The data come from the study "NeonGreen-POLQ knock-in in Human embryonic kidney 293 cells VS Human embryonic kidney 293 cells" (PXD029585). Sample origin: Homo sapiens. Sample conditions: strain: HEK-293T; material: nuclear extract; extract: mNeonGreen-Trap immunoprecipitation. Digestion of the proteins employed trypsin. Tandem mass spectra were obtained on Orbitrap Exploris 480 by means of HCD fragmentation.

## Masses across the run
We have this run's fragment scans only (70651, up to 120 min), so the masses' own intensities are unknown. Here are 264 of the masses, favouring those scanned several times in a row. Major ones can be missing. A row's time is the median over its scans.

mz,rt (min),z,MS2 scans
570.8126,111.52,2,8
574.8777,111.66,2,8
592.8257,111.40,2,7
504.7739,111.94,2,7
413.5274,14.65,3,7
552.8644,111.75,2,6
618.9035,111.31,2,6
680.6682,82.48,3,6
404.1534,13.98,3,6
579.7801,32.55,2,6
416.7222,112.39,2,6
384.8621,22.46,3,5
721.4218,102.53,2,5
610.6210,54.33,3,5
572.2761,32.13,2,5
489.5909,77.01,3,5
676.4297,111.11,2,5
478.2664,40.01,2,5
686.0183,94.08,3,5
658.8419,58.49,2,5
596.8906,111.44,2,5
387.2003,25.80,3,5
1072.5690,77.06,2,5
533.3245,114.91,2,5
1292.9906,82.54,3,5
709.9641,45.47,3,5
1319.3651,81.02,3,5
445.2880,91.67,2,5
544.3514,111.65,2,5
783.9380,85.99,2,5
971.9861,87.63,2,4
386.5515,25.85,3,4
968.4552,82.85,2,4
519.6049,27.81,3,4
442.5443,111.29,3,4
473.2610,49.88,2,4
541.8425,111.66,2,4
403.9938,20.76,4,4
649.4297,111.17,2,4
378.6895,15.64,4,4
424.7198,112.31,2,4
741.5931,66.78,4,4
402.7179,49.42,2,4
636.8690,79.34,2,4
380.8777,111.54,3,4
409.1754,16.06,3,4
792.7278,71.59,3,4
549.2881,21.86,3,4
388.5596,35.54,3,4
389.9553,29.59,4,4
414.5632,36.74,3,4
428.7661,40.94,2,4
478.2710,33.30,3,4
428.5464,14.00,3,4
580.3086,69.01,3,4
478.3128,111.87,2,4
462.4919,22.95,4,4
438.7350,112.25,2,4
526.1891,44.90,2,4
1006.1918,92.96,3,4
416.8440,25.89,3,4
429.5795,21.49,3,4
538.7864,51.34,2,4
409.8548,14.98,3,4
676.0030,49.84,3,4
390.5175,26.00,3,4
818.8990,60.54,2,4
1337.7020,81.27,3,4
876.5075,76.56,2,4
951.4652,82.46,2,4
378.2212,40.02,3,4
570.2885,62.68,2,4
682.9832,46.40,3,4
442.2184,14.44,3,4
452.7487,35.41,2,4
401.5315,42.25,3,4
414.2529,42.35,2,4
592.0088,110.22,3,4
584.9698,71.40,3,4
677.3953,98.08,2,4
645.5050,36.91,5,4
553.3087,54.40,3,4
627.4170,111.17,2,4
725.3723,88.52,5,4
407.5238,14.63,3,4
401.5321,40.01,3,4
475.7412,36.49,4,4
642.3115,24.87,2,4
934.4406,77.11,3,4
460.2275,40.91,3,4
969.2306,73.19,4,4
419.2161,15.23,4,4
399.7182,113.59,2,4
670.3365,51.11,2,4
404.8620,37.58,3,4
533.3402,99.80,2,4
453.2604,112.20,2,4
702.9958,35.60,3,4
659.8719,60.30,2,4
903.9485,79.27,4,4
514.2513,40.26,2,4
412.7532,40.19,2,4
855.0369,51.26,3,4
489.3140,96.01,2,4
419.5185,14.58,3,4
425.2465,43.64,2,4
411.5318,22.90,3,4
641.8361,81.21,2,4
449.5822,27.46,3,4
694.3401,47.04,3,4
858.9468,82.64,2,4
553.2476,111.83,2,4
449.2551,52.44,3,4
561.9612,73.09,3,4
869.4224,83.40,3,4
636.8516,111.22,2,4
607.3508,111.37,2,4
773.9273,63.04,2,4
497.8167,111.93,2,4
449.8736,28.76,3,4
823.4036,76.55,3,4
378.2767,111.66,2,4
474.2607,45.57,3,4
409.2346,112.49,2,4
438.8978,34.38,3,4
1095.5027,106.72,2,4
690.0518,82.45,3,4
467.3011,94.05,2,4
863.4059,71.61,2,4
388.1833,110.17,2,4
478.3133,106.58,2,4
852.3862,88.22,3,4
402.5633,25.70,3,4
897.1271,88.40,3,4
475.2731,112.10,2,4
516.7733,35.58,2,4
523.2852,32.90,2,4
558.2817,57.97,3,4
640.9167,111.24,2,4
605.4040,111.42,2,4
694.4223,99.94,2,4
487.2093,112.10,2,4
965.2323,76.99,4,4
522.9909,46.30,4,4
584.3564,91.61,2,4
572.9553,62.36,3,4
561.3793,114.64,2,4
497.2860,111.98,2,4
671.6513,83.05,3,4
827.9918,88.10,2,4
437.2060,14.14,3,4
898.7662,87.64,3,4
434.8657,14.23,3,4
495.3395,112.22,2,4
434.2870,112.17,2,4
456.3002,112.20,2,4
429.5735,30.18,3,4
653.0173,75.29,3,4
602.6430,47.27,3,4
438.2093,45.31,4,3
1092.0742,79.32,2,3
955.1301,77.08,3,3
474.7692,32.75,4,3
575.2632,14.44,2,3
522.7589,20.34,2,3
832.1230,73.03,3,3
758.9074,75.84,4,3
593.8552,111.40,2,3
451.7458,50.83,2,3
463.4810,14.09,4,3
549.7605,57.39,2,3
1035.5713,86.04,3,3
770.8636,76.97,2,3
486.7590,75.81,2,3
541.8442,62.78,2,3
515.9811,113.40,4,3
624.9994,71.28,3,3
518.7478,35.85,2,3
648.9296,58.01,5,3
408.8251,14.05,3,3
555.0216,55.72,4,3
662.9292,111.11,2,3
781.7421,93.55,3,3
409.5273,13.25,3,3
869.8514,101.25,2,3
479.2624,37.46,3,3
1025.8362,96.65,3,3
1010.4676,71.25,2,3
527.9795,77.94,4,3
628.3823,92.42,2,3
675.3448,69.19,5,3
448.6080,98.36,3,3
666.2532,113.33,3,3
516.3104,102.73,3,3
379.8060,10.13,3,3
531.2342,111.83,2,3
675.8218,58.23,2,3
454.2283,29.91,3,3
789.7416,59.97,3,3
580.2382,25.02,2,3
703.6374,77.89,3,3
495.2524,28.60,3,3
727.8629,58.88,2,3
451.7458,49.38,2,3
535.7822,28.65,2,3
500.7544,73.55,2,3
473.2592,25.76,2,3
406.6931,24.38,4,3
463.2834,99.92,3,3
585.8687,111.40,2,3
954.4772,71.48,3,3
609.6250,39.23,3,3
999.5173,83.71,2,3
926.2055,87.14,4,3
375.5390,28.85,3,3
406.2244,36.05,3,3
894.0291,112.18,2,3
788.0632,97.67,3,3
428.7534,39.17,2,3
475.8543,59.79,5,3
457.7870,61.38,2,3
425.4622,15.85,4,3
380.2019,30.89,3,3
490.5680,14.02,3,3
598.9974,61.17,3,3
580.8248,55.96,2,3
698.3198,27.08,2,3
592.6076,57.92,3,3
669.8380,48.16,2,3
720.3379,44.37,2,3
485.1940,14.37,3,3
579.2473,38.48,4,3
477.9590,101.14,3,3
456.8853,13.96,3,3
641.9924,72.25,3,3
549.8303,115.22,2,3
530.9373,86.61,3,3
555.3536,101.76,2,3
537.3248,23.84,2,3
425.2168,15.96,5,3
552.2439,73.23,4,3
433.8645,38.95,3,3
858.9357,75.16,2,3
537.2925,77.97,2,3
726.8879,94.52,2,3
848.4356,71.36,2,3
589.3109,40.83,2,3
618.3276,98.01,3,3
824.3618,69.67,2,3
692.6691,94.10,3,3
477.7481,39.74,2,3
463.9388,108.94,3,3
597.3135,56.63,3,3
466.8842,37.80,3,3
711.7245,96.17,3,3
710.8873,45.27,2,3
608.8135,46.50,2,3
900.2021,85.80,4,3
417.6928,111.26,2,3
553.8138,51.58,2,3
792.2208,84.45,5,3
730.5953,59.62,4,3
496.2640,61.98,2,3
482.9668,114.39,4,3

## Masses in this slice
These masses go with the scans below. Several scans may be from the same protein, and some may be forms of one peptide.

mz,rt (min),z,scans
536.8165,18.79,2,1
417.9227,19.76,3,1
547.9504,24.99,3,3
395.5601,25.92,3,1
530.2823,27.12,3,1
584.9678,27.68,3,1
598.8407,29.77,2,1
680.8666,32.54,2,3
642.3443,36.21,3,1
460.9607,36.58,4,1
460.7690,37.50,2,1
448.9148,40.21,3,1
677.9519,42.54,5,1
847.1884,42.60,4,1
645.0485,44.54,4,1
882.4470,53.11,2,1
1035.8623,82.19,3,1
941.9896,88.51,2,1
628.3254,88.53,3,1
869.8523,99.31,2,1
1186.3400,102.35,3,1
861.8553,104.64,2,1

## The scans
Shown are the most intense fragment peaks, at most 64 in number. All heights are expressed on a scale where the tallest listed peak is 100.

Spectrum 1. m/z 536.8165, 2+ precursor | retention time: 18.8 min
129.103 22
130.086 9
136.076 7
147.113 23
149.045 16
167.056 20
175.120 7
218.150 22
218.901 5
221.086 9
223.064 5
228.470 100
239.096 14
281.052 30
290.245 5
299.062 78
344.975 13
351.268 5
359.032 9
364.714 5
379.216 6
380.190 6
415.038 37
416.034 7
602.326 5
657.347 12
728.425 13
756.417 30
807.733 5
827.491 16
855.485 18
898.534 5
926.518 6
ID: RHVTYVVAK 80%
Protein: pre-rRNA 2'-O-ribose RNA methyltransferase FTSJ3 (FTSJ3, Q8IY81), if the peptide is right
Fragment assignments: 756.417 [b6], 147.113 [y1], 218.150 [y2], 129.103 [y1-H2O], 855.485 [b7], 827.491 [a7], 728.425 [a6], 657.347 [b5], 130.086 [y1-NH3], 136.076 [imm Y], 926.518 [b8]

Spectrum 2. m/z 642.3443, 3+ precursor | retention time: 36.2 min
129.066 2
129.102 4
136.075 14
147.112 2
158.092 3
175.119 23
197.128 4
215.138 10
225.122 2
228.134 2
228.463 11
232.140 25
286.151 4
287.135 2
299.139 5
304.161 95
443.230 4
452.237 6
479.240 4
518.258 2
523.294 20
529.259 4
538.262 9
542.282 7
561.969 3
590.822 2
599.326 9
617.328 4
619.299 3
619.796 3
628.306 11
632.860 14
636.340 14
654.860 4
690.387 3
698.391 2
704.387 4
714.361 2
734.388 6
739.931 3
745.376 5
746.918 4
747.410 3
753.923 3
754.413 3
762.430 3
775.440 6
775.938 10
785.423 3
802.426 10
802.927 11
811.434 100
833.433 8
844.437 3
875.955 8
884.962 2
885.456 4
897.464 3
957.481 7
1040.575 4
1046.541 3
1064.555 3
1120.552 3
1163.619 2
ID: ELDSQRRPVVQVVDER 99%
Protein: Kinesin-like protein KIF18B (KIF18B, Q86Y91)
Fragment assignments: 811.434 [b14^2], 304.161 [y2], 175.119 [y1], 523.294 [y13^3], 636.340 [p-H2O^3], 802.927 [b14-NH3^2], 215.138 [a2], 802.426 [b14-H2O^2], 775.938 [y13-NH3^2], 599.326 [y5-H2O], 875.955 [b15^2], 833.433 [y14-NH3^2], 775.440 [y13-H2O^2], 745.376 [y6], 443.230 [b7^2], 286.151 [y2-H2O], 704.387 [b12^2], 1040.575 [y9], 885.456 [b7], 617.328 [y5], 654.860 [b11^2], 197.128 [internal-PV], 753.923 [b13^2], 844.437 [y7], 1064.555 [b9-NH3], 158.092 [y1-NH3], 225.122 [b2-H2O], 590.822 [b10^2], 228.134 [internal-VQ], 1163.619 [b10-NH3], 287.135 [y2-NH3], 518.258 [y4]

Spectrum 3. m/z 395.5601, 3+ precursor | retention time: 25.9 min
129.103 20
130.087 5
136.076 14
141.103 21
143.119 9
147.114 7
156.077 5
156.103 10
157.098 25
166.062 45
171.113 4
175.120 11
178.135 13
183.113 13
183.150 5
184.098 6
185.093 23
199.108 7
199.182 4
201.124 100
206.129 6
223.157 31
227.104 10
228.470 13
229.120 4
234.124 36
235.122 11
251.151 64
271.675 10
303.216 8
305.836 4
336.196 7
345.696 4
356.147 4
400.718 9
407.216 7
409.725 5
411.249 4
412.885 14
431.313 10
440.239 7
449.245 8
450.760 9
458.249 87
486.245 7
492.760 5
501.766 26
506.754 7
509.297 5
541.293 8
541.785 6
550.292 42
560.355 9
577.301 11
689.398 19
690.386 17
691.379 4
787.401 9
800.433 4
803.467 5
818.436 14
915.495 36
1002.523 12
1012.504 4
ID: IGNPLLHQHR 90%
Protein: Protein phosphatase 1D (PPM1D, O15297)
Fragment assignments: 690.386 [y5], 577.301 [y4], 175.120 [y1], 450.760 [y7^2], 143.119 [a2], 440.239 [y3], 803.467 [y6], 345.696 [y5^2], 171.113 [b2]
Apparently also in the isolation window: DLLHPSPEEEKRK (4+, m/z 395.21): 147.114 [y1], 229.120 [b2], 303.216 [y2], 431.313 [y3], 560.355 [y4], 689.398 [y5], 818.436 [y6], 915.495 [y7], 1002.523 [y8]

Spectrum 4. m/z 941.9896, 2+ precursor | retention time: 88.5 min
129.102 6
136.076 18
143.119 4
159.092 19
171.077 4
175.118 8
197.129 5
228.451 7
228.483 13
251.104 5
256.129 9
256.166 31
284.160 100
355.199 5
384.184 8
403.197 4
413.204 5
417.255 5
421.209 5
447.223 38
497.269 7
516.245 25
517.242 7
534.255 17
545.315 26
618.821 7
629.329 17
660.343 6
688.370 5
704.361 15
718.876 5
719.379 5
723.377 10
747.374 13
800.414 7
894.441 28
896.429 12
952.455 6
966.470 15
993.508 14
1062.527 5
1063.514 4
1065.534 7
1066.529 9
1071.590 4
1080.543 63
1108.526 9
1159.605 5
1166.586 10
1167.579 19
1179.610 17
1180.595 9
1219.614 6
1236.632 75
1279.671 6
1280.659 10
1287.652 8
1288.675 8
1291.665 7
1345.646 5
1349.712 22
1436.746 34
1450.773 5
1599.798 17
ID: [+42.0106]-AGLYSLGVSVFSDQGGRK 99%
Protein: Protein phosphatase 1D (PPM1D, O15297)
Fragment assignments: 284.160 [b3], 1236.632 [y12], 1080.543 [y10], 447.223 [b4], 1436.746 [y14], 256.166 [a3], 894.441 [y8], 545.315 [y5], 516.245 [b5-H2O], 1349.712 [y13], 136.076 [imm Y], 629.329 [b6-H2O], 1599.798 [y15], 1179.610 [y11], 534.255 [b5], 704.361 [b7], 993.508 [y9], 747.374 [y7], 618.821 [y12^2], 800.414 [y15^2], 129.102 [y1-H2O], 1219.614 [y12-NH3], 660.343 [y6], 421.209 [internal-GLYS], 719.379 [y14^2 isotope], 417.255 [y4], 718.876 [y14^2], 251.104 [internal-YS], 1062.527 [y10-H2O], 171.077 [b2], 1063.514 [y10-NH3]

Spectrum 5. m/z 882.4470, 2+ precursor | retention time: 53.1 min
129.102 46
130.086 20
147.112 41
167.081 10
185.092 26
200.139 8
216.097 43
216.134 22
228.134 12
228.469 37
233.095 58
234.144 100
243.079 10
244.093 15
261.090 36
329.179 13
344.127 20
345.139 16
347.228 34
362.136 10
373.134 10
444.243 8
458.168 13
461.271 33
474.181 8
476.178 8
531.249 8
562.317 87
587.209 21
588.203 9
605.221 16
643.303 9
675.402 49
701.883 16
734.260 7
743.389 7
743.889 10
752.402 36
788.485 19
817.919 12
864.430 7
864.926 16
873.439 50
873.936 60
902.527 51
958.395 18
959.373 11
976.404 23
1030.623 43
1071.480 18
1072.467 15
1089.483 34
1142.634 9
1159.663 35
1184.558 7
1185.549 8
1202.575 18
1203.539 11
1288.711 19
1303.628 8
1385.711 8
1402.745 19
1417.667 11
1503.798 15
ID: EMTNEEKNIITNLSK 99%
Protein: DNA topoisomerase 1 (TOP1, P11387)
Fragment assignments: 234.144 [y2], 562.317 [y5], 873.936 [p-NH3^2], 233.095 [a2], 902.527 [y8], 873.439 [p-H2O^2], 675.402 [y6], 129.102 [y1-H2O], 1030.623 [y9], 216.097 [internal-TN], 147.112 [y1], 752.402 [y13^2], 261.090 [b2], 1159.663 [y10], 1089.483 [b9], 347.228 [y3], 461.271 [y4], 976.404 [b8], 216.134 [y2-H2O], 587.209 [b5-H2O], 344.127 [b3-H2O], 130.086 [y1-NH3], 1288.711 [y11], 788.485 [y7], 1402.745 [y12], 1071.480 [b9-H2O], 1202.575 [b10], 958.395 [b8-H2O], 701.883 [y12^2], 345.139 [internal-TNE], 605.221 [b5], 1072.467 [b9-NH3], 1503.798 [y13], 244.093 [internal-NE], 329.179 [internal-ITN], 458.168 [b4-H2O], 817.919 [y14^2], 228.134 [internal-NI], 959.373 [b8-NH3], 1417.667 [b12], 743.889 [y13-NH3^2], 373.134 [internal-NEE], 243.079 [b2-H2O], 362.136 [b3], 643.303 [b11-H2O^2], 1142.634 [y10-NH3], 474.181 [internal-TNEE], 1385.711 [y12-NH3], 444.243 [y4-NH3], 476.178 [b4], 1185.549 [b10-NH3], 200.139 [internal-NI-CO], 1303.628 [b11], 1184.558 [b10-H2O], 734.260 [b6], 743.389 [y13-H2O^2]

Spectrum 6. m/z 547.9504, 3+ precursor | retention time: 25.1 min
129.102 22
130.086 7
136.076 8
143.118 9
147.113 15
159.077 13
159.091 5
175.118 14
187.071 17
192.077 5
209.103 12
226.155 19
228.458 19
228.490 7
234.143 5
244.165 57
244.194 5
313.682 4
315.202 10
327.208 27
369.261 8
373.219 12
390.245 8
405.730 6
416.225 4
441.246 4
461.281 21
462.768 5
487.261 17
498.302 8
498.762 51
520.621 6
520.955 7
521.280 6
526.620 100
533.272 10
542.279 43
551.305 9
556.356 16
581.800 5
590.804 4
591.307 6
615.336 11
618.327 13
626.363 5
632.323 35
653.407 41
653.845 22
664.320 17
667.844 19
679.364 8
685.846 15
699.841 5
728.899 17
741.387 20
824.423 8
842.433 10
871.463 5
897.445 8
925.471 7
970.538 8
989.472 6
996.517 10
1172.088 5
ID: RRPSALEADSPM[+15.9949]APK 99%
Protein: Kinesin-like protein KIF18B (KIF18B, Q86Y91)
Fragment assignments: 244.165 [y2], 498.762 [b9^2], 542.279 [b10^2], 129.102 [y1-H2O], 226.155 [y2-H2O], 664.320 [b12^2], 147.113 [y1], 315.202 [y3], 533.272 [b10-H2O^2], 996.517 [b9], 551.305 [b5-NH3], 130.086 [y1-NH3], 591.307 [b11^2 isotope], 405.730 [b7^2], 581.800 [b11-H2O^2], 699.841 [b13^2], 441.246 [b8^2], 590.804 [b11^2]

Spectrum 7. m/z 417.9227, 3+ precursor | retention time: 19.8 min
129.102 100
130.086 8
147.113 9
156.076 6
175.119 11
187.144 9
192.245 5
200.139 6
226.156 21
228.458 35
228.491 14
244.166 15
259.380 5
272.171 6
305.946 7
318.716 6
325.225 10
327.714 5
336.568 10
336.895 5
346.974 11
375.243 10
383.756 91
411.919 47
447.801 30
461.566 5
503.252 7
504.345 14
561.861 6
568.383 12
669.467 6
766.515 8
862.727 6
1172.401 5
ID: EDIKPLKRPR 99%
Protein: DNA topoisomerase 1 (TOP1, P11387)
Fragment assignments: 383.756 [y6^2], 411.919 [p-H2O^3], 447.801 [y7^2], 226.156 [internal-KP], 504.345 [y8^2], 175.119 [y1], 336.568 [y8^3], 375.243 [y6-NH3^2], 766.515 [y6], 272.171 [y2], 561.861 [y9^2]

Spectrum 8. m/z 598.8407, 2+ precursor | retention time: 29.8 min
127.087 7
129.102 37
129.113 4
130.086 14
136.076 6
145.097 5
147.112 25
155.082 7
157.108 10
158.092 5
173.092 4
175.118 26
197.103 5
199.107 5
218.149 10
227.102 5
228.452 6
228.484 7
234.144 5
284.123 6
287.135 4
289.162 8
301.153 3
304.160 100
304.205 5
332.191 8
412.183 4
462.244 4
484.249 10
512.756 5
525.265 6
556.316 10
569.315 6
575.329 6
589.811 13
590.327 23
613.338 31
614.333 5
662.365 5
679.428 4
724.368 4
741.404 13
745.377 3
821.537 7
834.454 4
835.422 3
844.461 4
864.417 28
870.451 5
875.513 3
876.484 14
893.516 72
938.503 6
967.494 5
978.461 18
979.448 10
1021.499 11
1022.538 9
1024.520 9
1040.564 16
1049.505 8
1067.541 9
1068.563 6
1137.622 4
Against scan 2, the neutral mass is about 728.34 Da lighter. The peaks in common include that scan's y1, y2, y6 and y9.
ID: RPVVQVVDER 99%
Protein: Kinesin-like protein KIF18B (KIF18B, Q86Y91)
Fragment assignments: 304.160 [y2], 893.516 [b8], 175.118 [y1], 590.327 [p-NH3^2], 1040.564 [y9], 876.484 [b8-NH3], 157.108 [y1-H2O], 158.092 [y1-NH3], 844.461 [y7], 287.135 [y2-NH3], 679.428 [b6], 129.113 [a1], 875.513 [b8-H2O], 745.377 [y6]

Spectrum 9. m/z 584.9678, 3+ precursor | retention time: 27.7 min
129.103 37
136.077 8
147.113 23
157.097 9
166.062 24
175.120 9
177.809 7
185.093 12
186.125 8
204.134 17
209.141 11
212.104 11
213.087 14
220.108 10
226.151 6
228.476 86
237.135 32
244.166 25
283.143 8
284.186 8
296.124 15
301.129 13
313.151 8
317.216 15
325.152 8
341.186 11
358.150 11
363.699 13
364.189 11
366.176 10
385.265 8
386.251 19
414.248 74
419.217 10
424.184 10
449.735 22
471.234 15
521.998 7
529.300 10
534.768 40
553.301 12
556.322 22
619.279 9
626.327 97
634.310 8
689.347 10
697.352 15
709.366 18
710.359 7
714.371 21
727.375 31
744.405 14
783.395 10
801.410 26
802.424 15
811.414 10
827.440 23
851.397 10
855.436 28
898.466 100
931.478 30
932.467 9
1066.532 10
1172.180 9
ID: RGSLPDTQPSQGPSTPK 99%
Protein: Kinesin-like protein KIF18B (KIF18B, Q86Y91)
Fragment assignments: 898.466 [y9], 626.327 [b6], 414.248 [b4], 129.103 [y1-H2O], 727.375 [b7], 855.436 [b8], 801.410 [y8], 244.166 [y2], 827.440 [a8], 147.113 [y1], 449.735 [y9^2], 714.371 [y7], 386.251 [a4], 709.366 [b7-H2O], 697.352 [y7-NH3], 213.087 [internal-PD], 185.093 [internal-PS], 364.189 [b7^2], 529.300 [y5], 419.217 [b8-H2O^2], 783.395 [y8-H2O], 157.097 [internal-PS-CO], 283.143 [internal-QGP], 313.151 [internal-QPS]
Apparently also in the isolation window: VHELNEEIGK (2+, m/z 584.30): 204.134 [y2], 237.135 [b2], 317.216 [y3], 366.176 [b3], 689.347 [y6], 851.397 [b7], 931.478 [y8]

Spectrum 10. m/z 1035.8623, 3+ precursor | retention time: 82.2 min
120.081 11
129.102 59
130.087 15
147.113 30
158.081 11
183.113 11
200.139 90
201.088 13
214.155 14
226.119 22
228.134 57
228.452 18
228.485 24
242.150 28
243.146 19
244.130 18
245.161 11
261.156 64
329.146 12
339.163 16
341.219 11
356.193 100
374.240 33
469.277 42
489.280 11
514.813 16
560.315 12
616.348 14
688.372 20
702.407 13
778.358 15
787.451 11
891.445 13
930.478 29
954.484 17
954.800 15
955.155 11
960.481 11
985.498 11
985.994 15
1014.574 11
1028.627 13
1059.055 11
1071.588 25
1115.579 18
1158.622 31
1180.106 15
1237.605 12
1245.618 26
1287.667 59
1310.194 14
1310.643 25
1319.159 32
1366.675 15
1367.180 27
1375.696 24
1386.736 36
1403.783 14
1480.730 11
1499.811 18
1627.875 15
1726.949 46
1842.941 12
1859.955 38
ID: NLQLFMENKQPEDDLFDRLNTGILNK 90%
Protein: DNA topoisomerase 1 (TOP1, P11387)
Fragment assignments: 356.193 [b3], 200.139 [a2], 261.156 [y2], 129.102 [y1-H2O], 228.134 [b2], 469.277 [b4], 1859.955 [y16], 374.240 [y3], 1319.159 [y22^2], 147.113 [y1], 930.478 [y16^2], 242.150 [internal-LQ], 1367.180 [y23-NH3^2], 1245.618 [y21^2], 1310.643 [y22-NH3^2], 1375.696 [y23^2], 226.119 [internal-QP], 243.146 [y2-H2O], 244.130 [y2-NH3], 1115.579 [y19^2], 339.163 [b3-NH3], 514.813 [y9^2], 1180.106 [y20^2], 985.994 [y17-NH3^2], 1366.675 [b23^2], 130.087 [y1-NH3], 214.155 [internal-LQ-CO], 616.348 [b5], 702.407 [y12^2], 1028.627 [y9], 1842.941 [y16-NH3], 985.498 [y17-H2O^2], 120.081 [imm F], 341.219 [internal-ILN]

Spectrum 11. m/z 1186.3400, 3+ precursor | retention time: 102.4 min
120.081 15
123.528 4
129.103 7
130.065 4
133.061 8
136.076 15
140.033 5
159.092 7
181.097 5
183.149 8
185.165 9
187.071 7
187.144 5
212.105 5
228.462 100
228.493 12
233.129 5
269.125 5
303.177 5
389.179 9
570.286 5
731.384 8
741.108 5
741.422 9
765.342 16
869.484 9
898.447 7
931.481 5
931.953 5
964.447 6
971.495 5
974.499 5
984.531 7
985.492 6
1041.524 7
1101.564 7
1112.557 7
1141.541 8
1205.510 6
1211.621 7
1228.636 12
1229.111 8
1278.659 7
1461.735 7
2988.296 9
ID: unknown

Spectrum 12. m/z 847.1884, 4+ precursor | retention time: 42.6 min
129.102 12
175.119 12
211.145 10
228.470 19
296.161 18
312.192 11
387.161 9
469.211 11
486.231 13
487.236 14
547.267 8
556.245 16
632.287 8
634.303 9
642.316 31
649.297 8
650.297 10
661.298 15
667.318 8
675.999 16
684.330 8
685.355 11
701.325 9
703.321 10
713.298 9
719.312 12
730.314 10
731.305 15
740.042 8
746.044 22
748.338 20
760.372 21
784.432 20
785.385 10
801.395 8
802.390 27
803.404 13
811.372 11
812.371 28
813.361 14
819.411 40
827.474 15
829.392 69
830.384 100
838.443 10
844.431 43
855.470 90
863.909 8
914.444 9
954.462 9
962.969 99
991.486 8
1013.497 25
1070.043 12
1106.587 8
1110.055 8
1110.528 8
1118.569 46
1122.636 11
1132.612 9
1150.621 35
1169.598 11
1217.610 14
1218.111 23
ID: LRGTQEVAPPTPLTPTSHTANTSPRPVSGMER 90%
Protein: Casein kinase I isoform delta (CSNK1D, P48730)
Fragment assignments: 962.969 [y18^2], 855.470 [b8], 1118.569 [y21^2], 844.431 [y24^3], 1150.621 [b11], 642.316 [y18^3], 1013.497 [y19^2], 1218.111 [y23^2 isotope], 746.044 [y21^3], 784.432 [b7], 296.161 [internal-PPT], 675.999 [y19^3], 661.298 [y6-NH3], 827.474 [a8], 1217.610 [y23^2], 175.119 [y1], 1070.043 [y20^2], 312.192 [internal-TPL], 1122.636 [a11], 685.355 [b6], 211.145 [internal-PL], 838.443 [b8-NH3], 914.444 [y17^2], 1132.612 [b11-H2O], 954.462 [y18-NH3^2], 547.267 [y15^3], 1110.055 [y21-NH3^2], 863.909 [y16^2]

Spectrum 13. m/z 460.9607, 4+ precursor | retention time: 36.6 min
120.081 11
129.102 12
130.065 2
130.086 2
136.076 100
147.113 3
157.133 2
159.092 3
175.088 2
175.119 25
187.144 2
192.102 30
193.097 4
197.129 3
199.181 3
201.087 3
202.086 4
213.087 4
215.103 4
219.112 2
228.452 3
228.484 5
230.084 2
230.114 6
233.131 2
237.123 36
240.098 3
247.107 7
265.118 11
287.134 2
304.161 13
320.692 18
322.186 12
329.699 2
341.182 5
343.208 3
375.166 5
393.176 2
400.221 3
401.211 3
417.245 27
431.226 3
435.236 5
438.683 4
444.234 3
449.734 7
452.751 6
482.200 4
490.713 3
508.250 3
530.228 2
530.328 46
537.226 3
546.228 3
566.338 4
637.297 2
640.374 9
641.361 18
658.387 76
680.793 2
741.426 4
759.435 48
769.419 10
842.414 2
ID: SGDHLHNDSQIEADFR 90%
Protein: DNA topoisomerase 1 (TOP1, P11387)
Fragment assignments: 175.119 [y1], 322.186 [y2], 120.081 [imm F], 482.200 [b9^2], 438.683 [b8^2], 508.250 [y4], 537.226 [b10-H2O^2], 546.228 [b10^2], 637.297 [y5], 219.112 [y3^2]

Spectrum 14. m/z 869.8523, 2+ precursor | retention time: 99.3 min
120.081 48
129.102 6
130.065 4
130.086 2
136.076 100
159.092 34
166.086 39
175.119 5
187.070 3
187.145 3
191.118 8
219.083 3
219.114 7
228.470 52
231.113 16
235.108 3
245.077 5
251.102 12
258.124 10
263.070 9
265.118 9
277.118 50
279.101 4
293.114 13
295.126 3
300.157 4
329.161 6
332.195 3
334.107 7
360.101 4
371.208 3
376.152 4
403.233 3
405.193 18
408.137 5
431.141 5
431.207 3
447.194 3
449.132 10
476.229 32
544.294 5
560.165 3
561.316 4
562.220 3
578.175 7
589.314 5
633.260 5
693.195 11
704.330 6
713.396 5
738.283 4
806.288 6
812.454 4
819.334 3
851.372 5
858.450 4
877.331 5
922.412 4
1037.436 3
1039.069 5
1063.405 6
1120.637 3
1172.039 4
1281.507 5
ID: FAWAIDM[+15.9949]ADEDYEF 99%
Protein: DNA topoisomerase 1 (TOP1, P11387)
Fragment assignments: 136.076 [imm Y], 277.118 [y2-H2O], 120.081 [imm F], 166.086 [y1], 159.092 [imm W], 476.229 [b4], 405.193 [b3], 293.114 [internal-YE], 449.132 [internal-DM[+15.9949]AD], 258.124 [internal-AW], 263.070 [internal-DM[+15.9949]], 265.118 [internal-YE-CO], 191.118 [a2], 219.114 [b2], 334.107 [internal-DM[+15.9949]A], 704.330 [b6], 329.161 [internal-AWA], 851.372 [b7], 431.141 [internal-ADED], 245.077 [internal-DE], 408.137 [internal-EDY], 1281.507 [b11], 589.314 [b5], 360.101 [internal-DED], 300.157 [internal-AID], 922.412 [b8], 376.152 [internal-IDM[+15.9949]], 561.316 [a5], 187.070 [internal-AD], 371.208 [internal-WAI], 1037.436 [b9], 295.126 [y2]

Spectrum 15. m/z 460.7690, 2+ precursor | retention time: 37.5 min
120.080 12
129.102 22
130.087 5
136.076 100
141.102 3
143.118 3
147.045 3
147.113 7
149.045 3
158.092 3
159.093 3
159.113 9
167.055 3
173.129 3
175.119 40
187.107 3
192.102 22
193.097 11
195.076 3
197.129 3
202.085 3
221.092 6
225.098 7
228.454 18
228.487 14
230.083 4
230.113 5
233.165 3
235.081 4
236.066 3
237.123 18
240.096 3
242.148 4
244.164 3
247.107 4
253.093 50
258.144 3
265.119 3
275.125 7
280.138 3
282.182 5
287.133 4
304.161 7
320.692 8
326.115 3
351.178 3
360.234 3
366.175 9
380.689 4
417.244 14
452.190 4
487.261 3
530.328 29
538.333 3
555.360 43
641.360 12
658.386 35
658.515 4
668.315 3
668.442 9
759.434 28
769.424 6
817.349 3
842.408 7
ID: DHIPALVR 80%
Protein: Protein phosphatase 1D (PPM1D, O15297), if the peptide is right
Fragment assignments: 253.093 [b2], 555.360 [y5], 175.119 [y1], 366.175 [b3], 668.442 [y6], 225.098 [a2], 282.182 [internal-IPA], 235.081 [b2-H2O], 158.092 [y1-NH3], 538.333 [y5-NH3]

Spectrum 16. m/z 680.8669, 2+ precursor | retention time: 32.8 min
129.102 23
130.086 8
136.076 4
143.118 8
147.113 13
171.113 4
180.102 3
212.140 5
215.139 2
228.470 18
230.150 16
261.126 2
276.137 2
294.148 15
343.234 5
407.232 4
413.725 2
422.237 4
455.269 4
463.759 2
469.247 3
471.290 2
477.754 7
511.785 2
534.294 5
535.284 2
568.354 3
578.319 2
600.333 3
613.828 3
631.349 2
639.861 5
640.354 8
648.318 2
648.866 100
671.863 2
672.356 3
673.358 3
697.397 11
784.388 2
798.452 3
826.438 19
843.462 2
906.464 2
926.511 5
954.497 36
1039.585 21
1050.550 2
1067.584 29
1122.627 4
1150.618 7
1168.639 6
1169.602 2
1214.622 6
ID: AVQRLEEQLM[+15.9949]K 99%
Protein: DNA topoisomerase 1 (TOP1, P11387)
Fragment assignments: 648.866 [p-CH4SO^2], 954.497 [b8], 1067.584 [b9], 129.102 [y1-H2O], 1039.585 [a9], 826.438 [b7], 230.150 [y2-CH4SO], 294.148 [y2], 147.113 [y1], 697.397 [b6], 143.118 [a2], 130.086 [y1-NH3], 1150.618 [b10-CH4SO], 477.754 [b8^2], 1214.622 [b10], 343.234 [y3-CH4SO], 534.294 [b9^2], 926.511 [a8], 455.269 [b4], 407.232 [y3], 171.113 [b2], 600.333 [y5-CH4SO], 672.356 [p-NH3^2], 568.354 [b5], 469.247 [b8-NH3^2], 276.137 [y2-H2O], 471.290 [y4-CH4SO], 671.863 [p-H2O^2], 413.725 [b7^2], 1050.550 [b9-NH3], 261.126 [internal-LM[+15.9949]], 906.464 [y7], 535.284 [y4]

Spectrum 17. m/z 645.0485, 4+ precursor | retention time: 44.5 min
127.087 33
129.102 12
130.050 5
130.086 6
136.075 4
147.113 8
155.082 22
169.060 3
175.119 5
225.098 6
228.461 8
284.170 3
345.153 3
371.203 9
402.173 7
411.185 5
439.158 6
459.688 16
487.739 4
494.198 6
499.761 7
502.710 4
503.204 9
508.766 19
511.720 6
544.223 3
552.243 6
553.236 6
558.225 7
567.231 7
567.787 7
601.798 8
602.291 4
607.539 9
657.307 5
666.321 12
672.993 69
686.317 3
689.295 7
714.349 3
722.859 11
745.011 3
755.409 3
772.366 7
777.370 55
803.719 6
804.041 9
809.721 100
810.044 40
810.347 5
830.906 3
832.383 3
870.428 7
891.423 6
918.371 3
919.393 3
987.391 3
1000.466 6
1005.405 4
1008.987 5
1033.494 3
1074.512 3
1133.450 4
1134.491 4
ID: [+42.0106]-SGDHLHNDSQIEADFRLNDSHK 99%
Protein: DNA topoisomerase 1 (TOP1, P11387)
Fragment assignments: 508.766 [y8^2], 459.688 [b8^2], 666.321 [y11^2], 129.102 [y1-H2O], 722.859 [y12^2], 503.204 [b9^2], 371.203 [y3], 147.113 [y1], 601.798 [y10^2], 558.225 [b10-H2O^2], 567.231 [b10^2], 689.295 [b6], 402.173 [b7^2], 499.761 [y8-H2O^2], 439.158 [b4], 494.198 [b9-H2O^2], 552.243 [b5], 130.086 [y1-NH3], 130.050 [b1], 657.307 [y11-H2O^2], 1005.405 [b9], 1133.450 [b10], 987.391 [b9-H2O], 714.349 [y12-NH3^2], 169.060 [b2-H2O], 345.153 [b6^2], 918.371 [b8], 284.170 [y2]

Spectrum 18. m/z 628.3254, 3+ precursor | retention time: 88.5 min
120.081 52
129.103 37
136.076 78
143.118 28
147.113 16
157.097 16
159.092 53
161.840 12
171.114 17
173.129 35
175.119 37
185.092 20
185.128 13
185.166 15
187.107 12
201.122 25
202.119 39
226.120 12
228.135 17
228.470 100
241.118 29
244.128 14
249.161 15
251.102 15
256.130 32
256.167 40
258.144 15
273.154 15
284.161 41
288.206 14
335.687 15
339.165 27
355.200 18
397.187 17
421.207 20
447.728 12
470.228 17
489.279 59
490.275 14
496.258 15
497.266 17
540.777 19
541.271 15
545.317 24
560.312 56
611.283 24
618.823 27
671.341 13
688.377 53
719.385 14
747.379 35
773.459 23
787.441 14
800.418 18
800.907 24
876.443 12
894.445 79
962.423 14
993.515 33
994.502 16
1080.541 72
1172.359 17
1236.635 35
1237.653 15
Same neutral mass as scan 4, at another charge and at about the same time. The peaks in common include scan 4's y5, y7, y8, y9, y10, y12, y12^2 and y15^2.
ID: [+42.0106]-AGLYSLGVSVFSDQGGRK 90%
Protein: Protein phosphatase 1D (PPM1D, O15297)
Fragment assignments: 894.445 [y8], 136.076 [imm Y], 1080.541 [y10], 120.081 [imm F], 284.161 [b3], 256.167 [a3], 129.103 [y1-H2O], 747.379 [y7], 1236.635 [y12], 993.515 [y9], 618.823 [y12^2], 545.317 [y5], 421.207 [internal-GLYS], 540.777 [y10^2], 800.418 [y15^2], 497.266 [y9^2], 147.113 [y1], 258.144 [internal-SLG], 244.128 [internal-GVS], 876.443 [y8-H2O], 226.120 [internal-GVS-H2O], 447.728 [y8^2]

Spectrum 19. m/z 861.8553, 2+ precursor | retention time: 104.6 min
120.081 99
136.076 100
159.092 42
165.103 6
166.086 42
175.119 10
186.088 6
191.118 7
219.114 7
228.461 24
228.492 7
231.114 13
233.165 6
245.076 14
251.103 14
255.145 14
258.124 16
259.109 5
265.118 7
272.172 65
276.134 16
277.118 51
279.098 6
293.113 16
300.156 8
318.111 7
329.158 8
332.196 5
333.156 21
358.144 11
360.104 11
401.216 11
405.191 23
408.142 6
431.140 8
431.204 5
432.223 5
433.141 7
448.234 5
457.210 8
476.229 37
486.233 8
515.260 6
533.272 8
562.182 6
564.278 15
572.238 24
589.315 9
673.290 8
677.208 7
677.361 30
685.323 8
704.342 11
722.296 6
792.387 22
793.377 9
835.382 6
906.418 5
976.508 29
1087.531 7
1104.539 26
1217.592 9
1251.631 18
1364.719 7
Compared with scan 14, this peptide measures about 15.99 Da lighter. Recurring here: that scan's b2, b3, b4, b5, b6 and y1. Shifted by that mass: scan 14's b7 to 835.382, b8 to 906.418.
ID: FAWAIDMADEDYEF 99%
Protein: DNA topoisomerase 1 (TOP1, P11387)
Fragment assignments: 136.076 [imm Y], 120.081 [imm F], 277.118 [y2-H2O], 159.092 [imm W], 166.086 [y1], 476.229 [b4], 405.191 [b3], 293.113 [internal-YE], 258.124 [internal-AW], 251.103 [internal-DY-CO], 245.076 [internal-DE], 704.342 [b6], 360.104 [internal-DED], 589.315 [b5], 300.156 [internal-AID], 486.233 [internal-WAID], 431.140 [internal-ADED], 265.118 [internal-YE-CO], 219.114 [b2], 433.141 [internal-DMAD], 318.111 [internal-DMA], 191.118 [a2], 408.142 [internal-EDY], 835.382 [b7], 279.098 [internal-DY], 448.234 [a4], 906.418 [b8]
Apparently also in the isolation window: FGQVTPMEVDILFQLADLYEPR (3+, m/z 861.11): 175.119 [y1], 272.172 [y2], 333.156 [b3], 401.216 [y3], 432.223 [b4], 533.272 [b5], 564.278 [y4], 677.361 [y5], 792.387 [y6], 976.508 [y8], 1217.592 [b11], 1251.631 [y10], 1364.719 [y11]

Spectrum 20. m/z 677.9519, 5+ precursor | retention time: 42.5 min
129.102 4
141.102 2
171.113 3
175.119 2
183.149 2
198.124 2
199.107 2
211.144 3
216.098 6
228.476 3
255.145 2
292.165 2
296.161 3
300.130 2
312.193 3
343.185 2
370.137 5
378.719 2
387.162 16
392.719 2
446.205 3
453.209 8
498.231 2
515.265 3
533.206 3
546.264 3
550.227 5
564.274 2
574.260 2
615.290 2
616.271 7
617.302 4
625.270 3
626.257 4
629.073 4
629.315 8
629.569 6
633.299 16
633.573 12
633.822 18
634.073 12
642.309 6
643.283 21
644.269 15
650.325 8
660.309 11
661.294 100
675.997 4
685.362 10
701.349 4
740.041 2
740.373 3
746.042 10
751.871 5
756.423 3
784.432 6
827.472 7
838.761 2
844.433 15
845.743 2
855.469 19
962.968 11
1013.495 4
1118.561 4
Same neutral mass as scan 12, in a different charge state and at about the same time. The peaks in common include scan 12's y1, y18^2, y18^3, y19^2, y19^3, y21^2, y21^3 and y24^3.
ID: LRGTQEVAPPTPLTPTSHTANTSPRPVSGMER 90%
Protein: Casein kinase I isoform delta (CSNK1D, P48730)
Fragment assignments: 661.294 [y6-NH3], 855.469 [b8], 844.433 [y24^3], 660.309 [y6-H2O], 962.968 [y18^2], 685.362 [b6], 746.042 [y21^3], 827.472 [a8], 784.432 [b7], 216.098 [internal-NT], 642.309 [y18^3], 751.871 [y14^2], 1118.561 [y21^2], 675.997 [y19^3], 701.349 [y13^2], 1013.495 [y19^2], 296.161 [internal-PPT], 211.144 [internal-PL], 312.193 [internal-TPL], 171.113 [internal-VA], 175.119 [y1], 183.149 [internal-PL-CO], 343.185 [b6^2], 392.719 [b7^2], 199.107 [internal-PT]

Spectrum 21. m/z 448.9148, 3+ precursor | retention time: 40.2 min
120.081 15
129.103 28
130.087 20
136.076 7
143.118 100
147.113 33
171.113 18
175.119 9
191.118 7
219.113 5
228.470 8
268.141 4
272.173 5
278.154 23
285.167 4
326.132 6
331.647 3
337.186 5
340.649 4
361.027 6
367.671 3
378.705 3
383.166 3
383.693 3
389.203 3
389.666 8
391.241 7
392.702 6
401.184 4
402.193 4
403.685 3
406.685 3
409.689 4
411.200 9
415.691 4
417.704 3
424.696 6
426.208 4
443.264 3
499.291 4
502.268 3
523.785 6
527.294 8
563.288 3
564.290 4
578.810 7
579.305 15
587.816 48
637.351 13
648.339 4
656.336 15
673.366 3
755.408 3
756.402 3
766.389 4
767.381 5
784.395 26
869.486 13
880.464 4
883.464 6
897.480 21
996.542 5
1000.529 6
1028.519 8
Relative to scan 16, this peptide measures about 16.00 Da lighter. The peaks in common include that scan's b2 and y1. Moved by the same mass: scan 16's y2 to 278.154, y3 to 391.241.
ID: AVQRLEEQLMK 99%
Protein: DNA topoisomerase 1 (TOP1, P11387)
Fragment assignments: 143.118 [a2], 587.816 [y9^2], 147.113 [y1], 129.103 [y1-H2O], 278.154 [y2], 130.087 [y1-NH3], 171.113 [b2], 579.305 [y9-NH3^2], 637.351 [y10^2], 527.294 [internal-QRLE], 578.810 [y9-H2O^2], 391.241 [y3], 523.785 [y8^2], 648.339 [y5], 285.167 [internal-QR], 502.268 [y4-NH3]

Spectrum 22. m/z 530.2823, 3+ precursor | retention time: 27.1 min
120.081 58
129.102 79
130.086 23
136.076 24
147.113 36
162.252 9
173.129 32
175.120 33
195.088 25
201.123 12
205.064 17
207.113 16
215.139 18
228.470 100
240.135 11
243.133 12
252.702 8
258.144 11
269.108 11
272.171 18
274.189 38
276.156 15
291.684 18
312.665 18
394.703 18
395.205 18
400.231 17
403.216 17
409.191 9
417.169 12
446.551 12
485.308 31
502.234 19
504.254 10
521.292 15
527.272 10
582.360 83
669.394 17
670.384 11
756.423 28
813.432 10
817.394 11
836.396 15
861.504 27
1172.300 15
ID: KEKENGFSSPPQIK 90%
Protein: DNA topoisomerase 1 (TOP1, P11387)
Fragment assignments: 582.360 [y5], 129.102 [y1-H2O], 120.081 [imm F], 147.113 [y1], 485.308 [y4], 756.423 [y7], 130.086 [y1-NH3], 291.684 [y5^2], 669.394 [y6], 258.144 [b2], 240.135 [b2-H2O]

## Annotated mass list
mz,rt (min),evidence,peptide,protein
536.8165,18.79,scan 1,RHVTYVVAK (uncertain),"FTSJ3, if the peptide is right"
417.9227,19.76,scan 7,EDIKPLKRPR,TOP1
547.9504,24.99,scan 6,RRPSALEADSPM[+15.9949]APK,KIF18B
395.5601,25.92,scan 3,IGNPLLHQHR,PPM1D
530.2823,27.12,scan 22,KEKENGFSSPPQIK,TOP1
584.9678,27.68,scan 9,RGSLPDTQPSQGPSTPK,KIF18B
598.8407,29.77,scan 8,RPVVQVVDER,KIF18B
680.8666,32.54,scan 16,AVQRLEEQLM[+15.9949]K,TOP1
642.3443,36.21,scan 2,ELDSQRRPVVQVVDER,KIF18B
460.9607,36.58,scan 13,SGDHLHNDSQIEADFR,TOP1
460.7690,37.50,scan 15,DHIPALVR (uncertain),"PPM1D, if the peptide is right"
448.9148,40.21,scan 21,AVQRLEEQLMK,TOP1
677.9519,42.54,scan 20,LRGTQEVAPPTPLTPTSHTANTSPRPVSGMER,CSNK1D
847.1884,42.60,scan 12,LRGTQEVAPPTPLTPTSHTANTSPRPVSGMER,CSNK1D
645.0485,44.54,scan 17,[+42.0106]-SGDHLHNDSQIEADFRLNDSHK,TOP1
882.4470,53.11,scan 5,EMTNEEKNIITNLSK,TOP1
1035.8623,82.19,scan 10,NLQLFMENKQPEDDLFDRLNTGILNK,TOP1
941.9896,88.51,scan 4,[+42.0106]-AGLYSLGVSVFSDQGGRK,PPM1D
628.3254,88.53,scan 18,[+42.0106]-AGLYSLGVSVFSDQGGRK,PPM1D
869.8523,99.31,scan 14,FAWAIDM[+15.9949]ADEDYEF,TOP1
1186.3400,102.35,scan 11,unknown,-
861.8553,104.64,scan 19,FAWAIDMADEDYEF,TOP1

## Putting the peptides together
- Scans 2, 6, 8 and 9: 4 peptides of Kinesin-like protein KIF18B (KIF18B, Q86Y91). These scans cover residues 21-36, 630-644 and 660-676 of its 852 residues.
- Scans 3, 4 and 18: 2 peptides of Protein phosphatase 1D (PPM1D, O15297). These scans cover residues 2-19 and 590-599 of its 605 residues. Scan 15 may belong here too.
- Scans 5, 7, 10, 13, 14, 16, 17, 19, 21 and 22: 8 peptides of DNA topoisomerase 1 (TOP1, P11387). These scans cover residues 2-23, 104-117, 131-140, 285-299, 550-575, 690-700 and 752-765 of its 765 residues.